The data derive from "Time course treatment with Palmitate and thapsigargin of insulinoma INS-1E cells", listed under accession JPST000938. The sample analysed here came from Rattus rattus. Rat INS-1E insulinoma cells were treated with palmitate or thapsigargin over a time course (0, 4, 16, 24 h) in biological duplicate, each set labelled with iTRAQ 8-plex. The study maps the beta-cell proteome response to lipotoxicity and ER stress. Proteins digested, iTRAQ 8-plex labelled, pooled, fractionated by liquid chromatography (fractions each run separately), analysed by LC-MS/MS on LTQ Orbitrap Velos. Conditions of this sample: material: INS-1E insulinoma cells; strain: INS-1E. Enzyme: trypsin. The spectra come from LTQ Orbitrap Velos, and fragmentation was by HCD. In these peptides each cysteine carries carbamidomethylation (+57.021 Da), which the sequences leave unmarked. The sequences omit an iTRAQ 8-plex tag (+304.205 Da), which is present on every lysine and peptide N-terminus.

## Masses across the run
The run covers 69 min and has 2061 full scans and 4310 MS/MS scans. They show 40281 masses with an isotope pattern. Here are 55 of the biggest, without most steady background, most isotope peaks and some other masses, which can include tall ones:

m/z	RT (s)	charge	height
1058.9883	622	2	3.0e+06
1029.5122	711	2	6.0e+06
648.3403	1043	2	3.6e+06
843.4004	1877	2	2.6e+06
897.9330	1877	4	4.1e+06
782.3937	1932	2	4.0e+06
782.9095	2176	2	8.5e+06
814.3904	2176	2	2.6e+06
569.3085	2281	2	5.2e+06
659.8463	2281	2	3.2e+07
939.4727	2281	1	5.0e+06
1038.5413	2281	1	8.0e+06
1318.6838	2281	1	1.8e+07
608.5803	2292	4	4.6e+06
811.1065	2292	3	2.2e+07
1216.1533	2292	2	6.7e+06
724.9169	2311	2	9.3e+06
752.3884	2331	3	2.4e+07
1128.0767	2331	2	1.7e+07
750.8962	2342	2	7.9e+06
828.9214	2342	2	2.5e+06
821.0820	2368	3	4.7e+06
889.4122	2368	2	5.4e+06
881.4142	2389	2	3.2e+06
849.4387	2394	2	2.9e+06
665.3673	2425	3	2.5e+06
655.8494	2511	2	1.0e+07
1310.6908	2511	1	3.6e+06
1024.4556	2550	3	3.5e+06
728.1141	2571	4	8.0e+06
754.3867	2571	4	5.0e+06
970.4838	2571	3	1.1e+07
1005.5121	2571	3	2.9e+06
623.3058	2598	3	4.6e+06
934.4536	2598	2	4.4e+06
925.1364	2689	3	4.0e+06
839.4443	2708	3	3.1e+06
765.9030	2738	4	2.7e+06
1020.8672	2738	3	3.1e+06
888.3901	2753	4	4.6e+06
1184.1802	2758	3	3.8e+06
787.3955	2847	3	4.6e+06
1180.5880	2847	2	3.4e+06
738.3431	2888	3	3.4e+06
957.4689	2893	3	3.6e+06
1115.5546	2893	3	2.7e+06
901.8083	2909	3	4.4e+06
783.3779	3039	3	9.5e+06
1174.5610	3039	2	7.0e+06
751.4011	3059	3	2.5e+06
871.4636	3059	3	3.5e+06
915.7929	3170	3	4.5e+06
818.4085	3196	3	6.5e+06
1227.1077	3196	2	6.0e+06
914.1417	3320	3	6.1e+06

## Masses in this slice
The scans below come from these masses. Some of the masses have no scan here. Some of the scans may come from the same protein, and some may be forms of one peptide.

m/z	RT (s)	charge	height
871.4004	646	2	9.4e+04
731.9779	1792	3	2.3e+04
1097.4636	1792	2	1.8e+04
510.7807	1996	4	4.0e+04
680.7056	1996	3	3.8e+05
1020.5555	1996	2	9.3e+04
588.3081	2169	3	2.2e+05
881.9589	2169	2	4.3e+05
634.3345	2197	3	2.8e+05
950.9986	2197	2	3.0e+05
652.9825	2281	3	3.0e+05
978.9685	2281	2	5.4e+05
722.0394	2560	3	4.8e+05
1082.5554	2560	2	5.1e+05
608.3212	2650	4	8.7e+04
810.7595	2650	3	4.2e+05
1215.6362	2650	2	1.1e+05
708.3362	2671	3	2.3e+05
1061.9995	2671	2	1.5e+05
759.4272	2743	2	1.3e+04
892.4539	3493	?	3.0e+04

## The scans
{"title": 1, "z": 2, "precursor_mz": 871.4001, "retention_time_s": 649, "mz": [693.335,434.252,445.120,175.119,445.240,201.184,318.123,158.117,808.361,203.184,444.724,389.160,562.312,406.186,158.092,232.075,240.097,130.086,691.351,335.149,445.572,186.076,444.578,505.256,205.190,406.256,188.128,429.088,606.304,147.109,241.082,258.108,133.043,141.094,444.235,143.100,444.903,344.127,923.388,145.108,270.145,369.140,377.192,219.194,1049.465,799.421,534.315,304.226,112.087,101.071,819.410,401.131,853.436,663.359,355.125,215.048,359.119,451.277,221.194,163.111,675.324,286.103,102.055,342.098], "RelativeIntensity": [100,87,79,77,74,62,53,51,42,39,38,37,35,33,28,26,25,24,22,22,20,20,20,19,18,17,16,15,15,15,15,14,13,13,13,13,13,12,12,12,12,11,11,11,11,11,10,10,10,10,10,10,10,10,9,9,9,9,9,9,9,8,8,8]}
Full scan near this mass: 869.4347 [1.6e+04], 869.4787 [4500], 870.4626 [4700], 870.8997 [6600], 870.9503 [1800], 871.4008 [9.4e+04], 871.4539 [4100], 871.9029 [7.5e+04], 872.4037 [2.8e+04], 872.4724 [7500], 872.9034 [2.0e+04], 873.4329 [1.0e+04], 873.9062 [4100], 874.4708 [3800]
Labelled peaks:
immonium Q: 101.071
immonium E: 102.055
immonium R-NH3: 112.087
immonium C(cam): 133.043
y1-NH3+: 158.092
y1+: 175.119
int AC: 232.075
int QE-H2O: 240.097
int QE: 258.108
y2-NH3+: 318.123
y2+: 335.149
int QDD: 359.119
y3-NH3+: 389.160
y3+: 406.186
a1+: 406.256
b1+: 434.252
y4+: 505.256
a2+: 534.315
b2+: 562.312
y5+: 606.304
a3+: 663.359
y6-H2O+: 675.324
b3+: 691.351
y6+: 693.335
y7+: 808.361
b4+: 819.410
y8+: 923.388
b6+: 1049.465
Proposed peptide: EQEQDDSTVACR [near certain, 99%]
Source protein: Lysine-specific demethylase (Kdm3b, A0A8I5ZXX2, Rattus norvegicus)

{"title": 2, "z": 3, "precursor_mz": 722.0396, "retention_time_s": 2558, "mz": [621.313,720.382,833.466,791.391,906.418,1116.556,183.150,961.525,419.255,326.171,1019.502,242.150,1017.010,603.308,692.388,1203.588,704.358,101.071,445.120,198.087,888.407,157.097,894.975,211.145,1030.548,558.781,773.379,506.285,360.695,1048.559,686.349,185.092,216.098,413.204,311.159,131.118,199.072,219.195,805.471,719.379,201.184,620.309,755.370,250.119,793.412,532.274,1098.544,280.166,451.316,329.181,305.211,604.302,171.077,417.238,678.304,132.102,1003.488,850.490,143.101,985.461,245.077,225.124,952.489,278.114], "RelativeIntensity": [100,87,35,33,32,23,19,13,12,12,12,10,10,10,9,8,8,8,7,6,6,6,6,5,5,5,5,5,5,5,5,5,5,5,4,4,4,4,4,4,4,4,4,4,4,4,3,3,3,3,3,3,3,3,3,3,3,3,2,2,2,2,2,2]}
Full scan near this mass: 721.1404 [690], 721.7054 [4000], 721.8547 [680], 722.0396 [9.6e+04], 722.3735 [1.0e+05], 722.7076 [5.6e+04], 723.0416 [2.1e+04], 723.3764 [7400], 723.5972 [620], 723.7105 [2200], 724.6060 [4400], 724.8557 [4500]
Labelled peaks:
immonium Q: 101.071
y1+: 132.102
int SP-CO: 157.097
int PL-CO: 183.150
int SP: 185.092
int QS-H2O: 198.087
int PL: 211.145
int QS: 216.098
int LQ: 242.150
int DE: 245.077
cleaved tag: 305.211
int PLD: 326.171
int LQS: 329.181
int SPLD: 413.204
b1+: 419.255
b2+: 506.285
y4+: 532.274
y10++: 558.781
y5+: 603.308
y5+ M+1: 604.302
b3+: 621.313
y6-H2O+: 686.349
a4+: 692.388
y6+: 704.358
b4+: 720.382
y7-H2O+: 773.379
y7+: 791.391
a5+: 805.471
b5+: 833.466
y8-H2O+: 888.407
b14++: 894.975
y8+: 906.418
b15++: 952.489
b6+: 961.525
b16++: 1017.010
y9+: 1019.502
b7-H2O+: 1030.548
b7+: 1048.559
y10-H2O+: 1098.544
y10+: 1116.556
y11+: 1203.588
Proposed peptide: NSDVLQSPLDSTARDEL [near certain, 99%]
Source protein: procollagen galactosyltransferase (Colgalt1, A6K9X0, Rattus norvegicus)

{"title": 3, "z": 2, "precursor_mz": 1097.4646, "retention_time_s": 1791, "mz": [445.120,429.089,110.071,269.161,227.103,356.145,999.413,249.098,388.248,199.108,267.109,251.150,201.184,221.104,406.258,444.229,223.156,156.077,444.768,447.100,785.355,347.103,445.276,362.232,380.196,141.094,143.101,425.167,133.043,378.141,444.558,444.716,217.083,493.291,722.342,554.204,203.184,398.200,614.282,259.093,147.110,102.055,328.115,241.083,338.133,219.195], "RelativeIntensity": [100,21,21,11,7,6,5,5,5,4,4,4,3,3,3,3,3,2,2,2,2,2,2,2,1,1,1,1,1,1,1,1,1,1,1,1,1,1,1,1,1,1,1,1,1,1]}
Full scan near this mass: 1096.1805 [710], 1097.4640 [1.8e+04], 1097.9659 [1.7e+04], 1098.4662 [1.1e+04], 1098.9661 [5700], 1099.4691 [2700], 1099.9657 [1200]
Labelled peaks:
immonium E: 102.055
immonium H: 110.071
immonium C(cam): 133.043
y2-H2O+: 251.150
y2+: 269.161
y3-H2O+: 380.196
y3+: 398.200
b1+: 406.258
b2+: 493.291
y5+: 614.282
b6+: 999.413
Proposed peptide: TSCCADPEPEESEEHL [very likely, 90%]
Source protein: Gem-interacting protein (Gmip, D3ZA46, Rattus norvegicus)

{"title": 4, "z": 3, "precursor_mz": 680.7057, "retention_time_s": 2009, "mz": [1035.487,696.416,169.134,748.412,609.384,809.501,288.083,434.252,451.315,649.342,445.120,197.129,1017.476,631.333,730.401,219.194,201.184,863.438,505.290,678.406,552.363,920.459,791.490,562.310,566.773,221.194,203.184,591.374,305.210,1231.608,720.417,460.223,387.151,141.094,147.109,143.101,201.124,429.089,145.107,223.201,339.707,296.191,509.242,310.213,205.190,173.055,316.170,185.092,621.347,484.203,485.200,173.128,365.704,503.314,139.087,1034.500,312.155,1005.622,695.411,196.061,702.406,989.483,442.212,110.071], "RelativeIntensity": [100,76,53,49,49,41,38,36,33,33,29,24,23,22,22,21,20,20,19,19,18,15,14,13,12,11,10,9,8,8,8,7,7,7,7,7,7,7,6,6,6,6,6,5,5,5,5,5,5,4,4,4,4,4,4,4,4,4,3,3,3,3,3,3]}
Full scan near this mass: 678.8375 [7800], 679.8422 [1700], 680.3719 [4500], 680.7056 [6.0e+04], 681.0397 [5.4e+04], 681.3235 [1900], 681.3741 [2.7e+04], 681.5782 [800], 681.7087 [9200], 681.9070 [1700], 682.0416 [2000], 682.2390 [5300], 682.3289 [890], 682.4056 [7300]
Labelled peaks:
int PV-CO: 169.134
int N(deam)G: 173.055
int LS-CO: 173.128
int PV: 197.129
int LS: 201.124
int N(deam)GD: 288.083
y3-H2O++: 296.191
cleaved tag: 305.210
int PVL: 310.213
int DPV: 312.155
y4-H2O++: 339.707
int VN(deam)GD: 387.151
b1+: 434.252
y1+: 451.315
y7++: 503.314
b2+: 505.290
y2+: 552.363
b3+: 562.310
y3-H2O+: 591.374
y3+: 609.384
a4+: 621.347
b4-H2O+: 631.333
b4+: 649.342
y4-H2O+: 678.406
y4+: 696.416
a5+: 720.417
b5-H2O+: 730.401
b5+: 748.412
y5-H2O+: 791.490
y5+: 809.501
b6+: 863.438
b7+: 920.459
y7+: 1005.622
b8-H2O+: 1017.476
b8+: 1035.487
b10+: 1231.608
Proposed peptide: EAGSVN(deam)GDPVLSGTK [near certain, 99%]
Source protein: Protein CUSTOS (Custos, Q5I034, Rattus norvegicus)

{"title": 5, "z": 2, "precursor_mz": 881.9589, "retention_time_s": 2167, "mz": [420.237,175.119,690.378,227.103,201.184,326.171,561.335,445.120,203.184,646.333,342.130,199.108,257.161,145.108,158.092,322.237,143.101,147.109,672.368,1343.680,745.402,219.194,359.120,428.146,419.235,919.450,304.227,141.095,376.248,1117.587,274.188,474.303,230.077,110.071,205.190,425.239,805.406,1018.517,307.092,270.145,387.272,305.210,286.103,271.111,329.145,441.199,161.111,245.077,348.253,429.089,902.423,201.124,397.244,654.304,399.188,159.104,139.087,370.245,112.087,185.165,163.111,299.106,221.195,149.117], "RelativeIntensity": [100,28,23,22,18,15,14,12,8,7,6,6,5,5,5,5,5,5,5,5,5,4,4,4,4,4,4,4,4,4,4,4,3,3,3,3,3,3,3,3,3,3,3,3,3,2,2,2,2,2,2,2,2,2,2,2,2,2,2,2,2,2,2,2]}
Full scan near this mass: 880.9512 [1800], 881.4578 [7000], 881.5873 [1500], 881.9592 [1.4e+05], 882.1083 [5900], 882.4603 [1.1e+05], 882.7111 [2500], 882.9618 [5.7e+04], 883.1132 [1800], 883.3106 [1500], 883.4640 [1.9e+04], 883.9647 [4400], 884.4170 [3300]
Labelled peaks:
immonium R-NH3: 112.087
y1-NH3+: 158.092
y1+: 175.119
int PE-CO: 199.108
int SL: 201.124
int PE: 227.103
int ND: 230.077
int DE: 245.077
y2-NH3+: 257.161
y2+: 274.188
cleaved tag: 305.210
int PEV: 326.171
int VND: 329.145
int NDE: 359.120
y3-NH3+: 370.245
y3+: 387.272
b1+: 420.237
int PEVV: 425.239
y4+: 474.303
y5+: 561.335
b3+: 646.333
int PEVVND: 654.304
y6+: 690.378
b4+: 745.402
y7+: 805.406
y8-NH3+: 902.423
y8+: 919.450
y9+: 1018.517
y10+: 1117.587
y12+: 1343.680
Proposed peptide: DPEVVNDESSLVR [near certain, 99%]
Source protein: Beta-secretase 2 (Bace2, Q6IE75, Rattus norvegicus)

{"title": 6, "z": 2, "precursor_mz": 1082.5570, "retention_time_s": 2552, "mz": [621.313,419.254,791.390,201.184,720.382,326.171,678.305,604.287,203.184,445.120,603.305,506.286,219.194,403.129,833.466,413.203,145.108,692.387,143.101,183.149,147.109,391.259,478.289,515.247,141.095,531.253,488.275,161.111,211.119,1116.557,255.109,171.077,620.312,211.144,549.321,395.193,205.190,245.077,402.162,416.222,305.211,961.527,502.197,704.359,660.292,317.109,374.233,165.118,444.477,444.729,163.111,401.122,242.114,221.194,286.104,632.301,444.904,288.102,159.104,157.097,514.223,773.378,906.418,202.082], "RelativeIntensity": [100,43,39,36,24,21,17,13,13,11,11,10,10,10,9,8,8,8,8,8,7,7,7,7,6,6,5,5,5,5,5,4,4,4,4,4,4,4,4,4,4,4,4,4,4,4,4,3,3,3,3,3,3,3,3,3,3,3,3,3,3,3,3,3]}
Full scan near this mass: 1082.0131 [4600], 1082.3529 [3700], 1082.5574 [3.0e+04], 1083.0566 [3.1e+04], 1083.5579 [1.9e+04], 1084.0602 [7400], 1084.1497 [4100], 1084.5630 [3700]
The same neutral mass as scan 2, at another charge and at about the same time. Shared peaks include that scan's b4+, b5+, b6+, y5+, y6+, y7+, y8+ and y10+.
Labelled peaks:
int PL-CO: 183.149
int PL: 211.144
int DE: 245.077
cleaved tag: 305.211
int PLD: 326.171
a1+: 391.259
int SPLD: 413.203
int STAR: 416.222
b1+: 419.254
a2+: 478.289
b2-H2O+: 488.275
b2+: 506.286
y4-NH3+: 515.247
y5+: 603.305
b3-NH3+: 604.287
b3+: 621.313
a4+: 692.387
y6+: 704.359
b4+: 720.382
y7-H2O+: 773.378
y7+: 791.390
b5+: 833.466
y8+: 906.418
b6+: 961.527
y10+: 1116.557
Proposed peptide: NSDVLQSPLDSTARDEL [near certain, 99%]
Source protein: procollagen galactosyltransferase (Colgalt1, A6K9X0, Rattus norvegicus)

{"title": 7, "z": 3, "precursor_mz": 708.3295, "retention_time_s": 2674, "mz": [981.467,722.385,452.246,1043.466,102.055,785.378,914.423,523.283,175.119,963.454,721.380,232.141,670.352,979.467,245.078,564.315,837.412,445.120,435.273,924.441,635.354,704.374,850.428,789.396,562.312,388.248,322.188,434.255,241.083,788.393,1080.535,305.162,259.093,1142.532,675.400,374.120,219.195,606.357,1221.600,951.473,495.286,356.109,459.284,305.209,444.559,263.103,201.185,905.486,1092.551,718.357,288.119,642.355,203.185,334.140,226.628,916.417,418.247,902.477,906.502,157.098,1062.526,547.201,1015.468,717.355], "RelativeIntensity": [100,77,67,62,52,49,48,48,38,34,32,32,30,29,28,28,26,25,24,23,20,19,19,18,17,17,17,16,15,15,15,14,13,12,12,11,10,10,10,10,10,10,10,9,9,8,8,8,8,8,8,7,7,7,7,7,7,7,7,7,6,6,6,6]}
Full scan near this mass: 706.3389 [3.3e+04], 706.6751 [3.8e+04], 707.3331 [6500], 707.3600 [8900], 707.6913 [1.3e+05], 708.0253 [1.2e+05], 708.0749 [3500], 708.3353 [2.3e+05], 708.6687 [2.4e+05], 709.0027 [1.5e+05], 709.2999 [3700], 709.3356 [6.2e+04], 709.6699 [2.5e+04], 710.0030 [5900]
Labelled peaks:
immonium E: 102.055
int VG: 157.098
y1+: 175.119
int EE-H2O: 241.083
int DE: 245.078
int EE: 259.093
int FD: 263.103
int SAE: 288.119
y2-NH3+: 305.162
cleaved tag: 305.209
y2+: 322.188
int AFD: 334.140
int DEE-H2O: 356.109
int DEE: 374.120
y3-NH3+: 418.247
y3+: 435.273
b1+: 452.246
b2-CH4SO+: 459.284
a2+: 495.286
b2+: 523.283
y4+: 564.315
b3-CH4SO+: 606.357
y5+: 635.354
a3+: 642.355
b3+: 670.352
y6-H2O+: 704.374
b4-CH4SO+: 721.380
y6+: 722.385
b4+: 785.378
y7+: 837.412
b5-CH4SO+: 850.428
b5+: 914.423
y8+: 924.441
y9-H2O+: 963.454
b6-CH4SO+: 979.467
y9+: 981.467
a6+: 1015.468
b6+: 1043.466
y10-H2O+: 1062.526
y10+: 1080.535
b7+: 1142.532
Proposed peptide: M(ox)AFDEEVGSDSAELFR [very likely, 90%]
Source protein: SET binding factor 1 (Sbf1, M0RAP5, Rattus norvegicus)

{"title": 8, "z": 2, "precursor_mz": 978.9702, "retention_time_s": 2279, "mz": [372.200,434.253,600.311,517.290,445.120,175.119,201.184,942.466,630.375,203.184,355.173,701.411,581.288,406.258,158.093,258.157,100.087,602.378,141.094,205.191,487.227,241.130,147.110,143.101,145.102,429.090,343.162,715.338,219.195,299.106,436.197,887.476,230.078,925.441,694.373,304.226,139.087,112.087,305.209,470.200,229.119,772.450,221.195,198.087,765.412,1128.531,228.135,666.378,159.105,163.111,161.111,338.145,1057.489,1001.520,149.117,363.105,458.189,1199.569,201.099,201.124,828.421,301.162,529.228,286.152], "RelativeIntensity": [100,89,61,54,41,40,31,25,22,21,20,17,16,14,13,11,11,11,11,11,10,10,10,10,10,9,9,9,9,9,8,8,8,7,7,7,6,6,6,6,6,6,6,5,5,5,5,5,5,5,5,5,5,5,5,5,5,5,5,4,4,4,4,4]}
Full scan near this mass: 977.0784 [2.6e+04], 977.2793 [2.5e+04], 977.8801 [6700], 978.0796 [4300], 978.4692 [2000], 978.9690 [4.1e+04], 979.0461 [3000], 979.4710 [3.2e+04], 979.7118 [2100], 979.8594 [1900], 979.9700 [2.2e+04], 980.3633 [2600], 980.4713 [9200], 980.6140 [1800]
Labelled peaks:
immonium R-NH3: 112.087
y1-NH3+: 158.093
y1+: 175.119
y2-CH4SO+: 258.157
cleaved tag: 305.209
int DNL: 343.162
y3-CH4SO+: 372.200
a1+: 406.258
b1+: 434.253
y3+: 436.197
int DNLD: 458.189
y4-CH4SO+: 487.227
b2-CH4SO+: 517.290
b2+: 581.288
y5-CH4SO+: 600.311
b3-CH4SO+: 630.375
a3+: 666.378
b3+: 694.373
b4-CH4SO+: 701.411
y6-CH4SO+: 715.338
b4+: 765.412
b5-CH4SO+: 772.450
y7-CH4SO+: 828.421
b6-CH4SO+: 887.476
y8-CH4SO+: 942.466
b7-CH4SO+: 1001.520
y9-CH4SO+: 1057.489
y10-CH4SO+: 1128.531
y11-CH4SO+: 1199.569
Proposed peptide: EM(ox)LAADNLDIDNM(ox)R [very likely, 90%]
Source protein: Pseudouridylate synthase 7 homolog (Pus7, A0A8I5ZQ13, Rattus norvegicus)

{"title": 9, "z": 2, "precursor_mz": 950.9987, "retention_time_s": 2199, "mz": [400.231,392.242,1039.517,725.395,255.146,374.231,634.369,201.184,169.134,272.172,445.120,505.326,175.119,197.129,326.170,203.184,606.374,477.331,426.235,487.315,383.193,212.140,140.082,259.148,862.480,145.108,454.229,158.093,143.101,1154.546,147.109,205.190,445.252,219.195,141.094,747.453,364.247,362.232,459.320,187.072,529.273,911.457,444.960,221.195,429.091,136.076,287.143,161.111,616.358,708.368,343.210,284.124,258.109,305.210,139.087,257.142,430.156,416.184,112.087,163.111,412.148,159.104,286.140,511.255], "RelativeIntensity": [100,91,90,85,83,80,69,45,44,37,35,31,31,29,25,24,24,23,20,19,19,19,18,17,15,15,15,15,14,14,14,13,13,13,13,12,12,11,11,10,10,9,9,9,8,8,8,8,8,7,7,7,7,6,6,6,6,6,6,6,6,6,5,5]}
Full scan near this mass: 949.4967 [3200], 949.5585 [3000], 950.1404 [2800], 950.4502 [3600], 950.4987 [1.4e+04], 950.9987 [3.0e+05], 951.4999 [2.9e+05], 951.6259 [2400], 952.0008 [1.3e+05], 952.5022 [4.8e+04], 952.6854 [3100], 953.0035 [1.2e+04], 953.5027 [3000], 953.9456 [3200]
Labelled peaks:
immonium R-NH3: 112.087
y1-NH3+: 158.093
int PV-CO: 169.134
y1+: 175.119
int GE: 187.072
int PV: 197.129
y2-NH3+: 255.146
int AGE: 258.109
y2+: 272.172
int GEP: 284.124
int LN(deam)G: 286.140
cleaved tag: 305.210
int EPV: 326.170
y3+: 343.210
a1+: 364.247
int GEPV: 383.193
b1+: 392.242
y4+: 400.231
int PVEGA: 454.229
a2+: 477.331
b2-H2O+: 487.315
b2+: 505.326
y5+: 529.273
a3+: 606.374
b3-H2O+: 616.358
b3+: 634.369
y7-NH3+: 708.368
y7+: 725.395
b4+: 747.453
b5+: 862.480
y9+: 911.457
y11+: 1039.517
y12+: 1154.546
Proposed peptide: SLELN(deam)GAGEPVEGAPR [near certain, 99%]
Source protein: Striatin 4 (Strn4, A0A8I6AK86, Rattus norvegicus)

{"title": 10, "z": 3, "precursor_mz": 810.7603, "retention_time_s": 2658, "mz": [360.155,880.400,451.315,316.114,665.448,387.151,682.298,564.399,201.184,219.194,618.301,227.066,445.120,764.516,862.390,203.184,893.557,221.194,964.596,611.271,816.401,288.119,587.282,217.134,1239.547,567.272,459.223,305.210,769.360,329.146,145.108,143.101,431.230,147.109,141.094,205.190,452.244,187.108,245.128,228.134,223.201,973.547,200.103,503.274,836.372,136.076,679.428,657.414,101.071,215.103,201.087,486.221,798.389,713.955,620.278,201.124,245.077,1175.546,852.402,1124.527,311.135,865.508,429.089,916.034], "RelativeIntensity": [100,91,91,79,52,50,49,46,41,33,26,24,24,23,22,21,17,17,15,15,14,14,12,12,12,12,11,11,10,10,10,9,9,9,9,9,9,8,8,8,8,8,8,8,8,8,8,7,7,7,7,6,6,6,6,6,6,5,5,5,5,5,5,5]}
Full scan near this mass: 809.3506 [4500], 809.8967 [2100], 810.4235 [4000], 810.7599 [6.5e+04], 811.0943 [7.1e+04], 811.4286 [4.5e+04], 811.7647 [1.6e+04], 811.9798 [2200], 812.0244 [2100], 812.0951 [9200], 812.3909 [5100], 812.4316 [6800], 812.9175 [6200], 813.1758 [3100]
Labelled peaks:
immonium Q: 101.071
cleaved tag: 305.210
int QAE-H2O: 311.135
int QAE: 329.146
int PFD: 360.155
y1+: 451.315
b1+: 452.244
int PFDV: 459.223
b2-CH4SO+: 503.274
y2+: 564.399
b2+: 567.272
int PFDVQ: 587.282
b3-CH4SO+: 618.301
y3+: 665.448
b3+: 682.298
y4+: 764.516
b5-CH4SO+: 816.401
a5+: 852.402
b5-H2O+: 862.390
b5+: 880.400
y5+: 893.557
y6+: 964.596
b7+: 1124.527
b8-CH4SO+: 1175.546
b8+: 1239.547
Proposed peptide: M(ox)DDPTPFDVQAEVTLK [near certain, 99%]
Source protein: Carbonyl reductase [NADPH] 3 (Cbr3, B2GV72, Rattus norvegicus)

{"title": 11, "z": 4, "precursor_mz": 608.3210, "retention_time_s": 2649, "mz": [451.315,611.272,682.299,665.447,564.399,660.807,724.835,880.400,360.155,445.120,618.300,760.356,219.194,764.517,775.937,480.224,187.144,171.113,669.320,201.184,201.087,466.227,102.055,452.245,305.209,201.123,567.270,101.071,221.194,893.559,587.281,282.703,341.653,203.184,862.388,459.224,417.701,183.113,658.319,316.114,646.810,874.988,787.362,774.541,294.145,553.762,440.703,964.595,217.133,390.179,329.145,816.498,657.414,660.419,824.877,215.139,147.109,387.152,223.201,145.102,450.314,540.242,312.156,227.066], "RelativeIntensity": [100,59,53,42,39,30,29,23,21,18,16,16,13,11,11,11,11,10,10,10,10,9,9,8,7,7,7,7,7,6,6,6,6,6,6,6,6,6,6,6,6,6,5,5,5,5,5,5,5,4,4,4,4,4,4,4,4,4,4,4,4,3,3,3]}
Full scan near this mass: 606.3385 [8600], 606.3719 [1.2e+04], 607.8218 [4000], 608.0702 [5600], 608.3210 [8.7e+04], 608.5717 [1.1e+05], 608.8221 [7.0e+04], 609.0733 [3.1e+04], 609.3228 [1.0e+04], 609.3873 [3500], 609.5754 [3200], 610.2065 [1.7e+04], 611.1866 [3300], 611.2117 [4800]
The same neutral mass as scan 10, in a different charge state and at about the same time. Shared peaks include that scan's b3+, b5+, y1+, y2+, y3+, y4+, y5+ and y6+.
Labelled peaks:
immonium Q: 101.071
immonium E: 102.055
int VT-H2O: 183.113
int TL-CO: 187.144
int AE: 201.087
int VT: 201.123
int TL: 215.139
y2++: 282.703
cleaved tag: 305.209
int QAE: 329.145
int PFD: 360.155
y1+: 451.315
b1+: 452.245
int PFDV: 459.224
y2+: 564.399
b2+: 567.270
int PFDVQ: 587.281
b3-CH4SO+: 618.300
int PFDVQA: 658.319
y3+: 665.447
b3+: 682.299
y4+: 764.517
y11++: 775.937
b5-H2O+: 862.388
y13++: 874.988
b5+: 880.400
y5+: 893.559
y6+: 964.595
Proposed peptide: M(ox)DDPTPFDVQAEVTLK [near certain, 99%]
Source protein: Carbonyl reductase [NADPH] 3 (Cbr3, B2GV72, Rattus norvegicus)

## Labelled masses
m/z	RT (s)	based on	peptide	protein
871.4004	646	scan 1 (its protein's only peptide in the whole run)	EQEQDDSTVACR	Kdm3b (rests on one peptide)
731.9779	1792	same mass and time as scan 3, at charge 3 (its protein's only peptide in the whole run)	TSCCADPEPEESEEHL	Gmip (rests on one peptide)
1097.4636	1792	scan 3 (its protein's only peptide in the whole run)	TSCCADPEPEESEEHL	Gmip (rests on one peptide)
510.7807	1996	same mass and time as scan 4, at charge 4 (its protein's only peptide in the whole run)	EAGSVN(deam)GDPVLSGTK	Custos (rests on one peptide)
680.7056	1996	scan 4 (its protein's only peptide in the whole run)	EAGSVN(deam)GDPVLSGTK	Custos (rests on one peptide)
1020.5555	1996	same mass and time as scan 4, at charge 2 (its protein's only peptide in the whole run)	EAGSVN(deam)GDPVLSGTK	Custos (rests on one peptide)
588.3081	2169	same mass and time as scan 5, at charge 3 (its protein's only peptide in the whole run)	DPEVVNDESSLVR	Bace2 (rests on one peptide)
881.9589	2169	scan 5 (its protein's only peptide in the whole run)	DPEVVNDESSLVR	Bace2 (rests on one peptide)
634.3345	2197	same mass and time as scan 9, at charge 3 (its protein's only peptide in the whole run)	SLELN(deam)GAGEPVEGAPR	Strn4 (rests on one peptide)
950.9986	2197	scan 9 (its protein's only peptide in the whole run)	SLELN(deam)GAGEPVEGAPR	Strn4 (rests on one peptide)
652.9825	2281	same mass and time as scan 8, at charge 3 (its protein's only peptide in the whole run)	EM(ox)LAADNLDIDNM(ox)R	Pus7 (rests on one peptide)
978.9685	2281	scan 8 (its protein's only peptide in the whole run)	EM(ox)LAADNLDIDNM(ox)R	Pus7 (rests on one peptide)
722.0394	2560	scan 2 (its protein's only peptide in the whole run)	NSDVLQSPLDSTARDEL	Colgalt1 (rests on one peptide)
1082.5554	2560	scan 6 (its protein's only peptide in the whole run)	NSDVLQSPLDSTARDEL	Colgalt1 (rests on one peptide)
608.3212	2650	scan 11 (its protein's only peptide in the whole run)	M(ox)DDPTPFDVQAEVTLK	Cbr3 (rests on one peptide)
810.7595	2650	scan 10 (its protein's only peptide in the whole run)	M(ox)DDPTPFDVQAEVTLK	Cbr3 (rests on one peptide)
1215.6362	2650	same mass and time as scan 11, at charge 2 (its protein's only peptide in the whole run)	M(ox)DDPTPFDVQAEVTLK	Cbr3 (rests on one peptide)
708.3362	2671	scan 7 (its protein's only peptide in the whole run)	M(ox)AFDEEVGSDSAELFR	Sbf1 (rests on one peptide)
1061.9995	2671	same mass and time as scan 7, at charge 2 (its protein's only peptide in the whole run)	M(ox)AFDEEVGSDSAELFR	Sbf1 (rests on one peptide)
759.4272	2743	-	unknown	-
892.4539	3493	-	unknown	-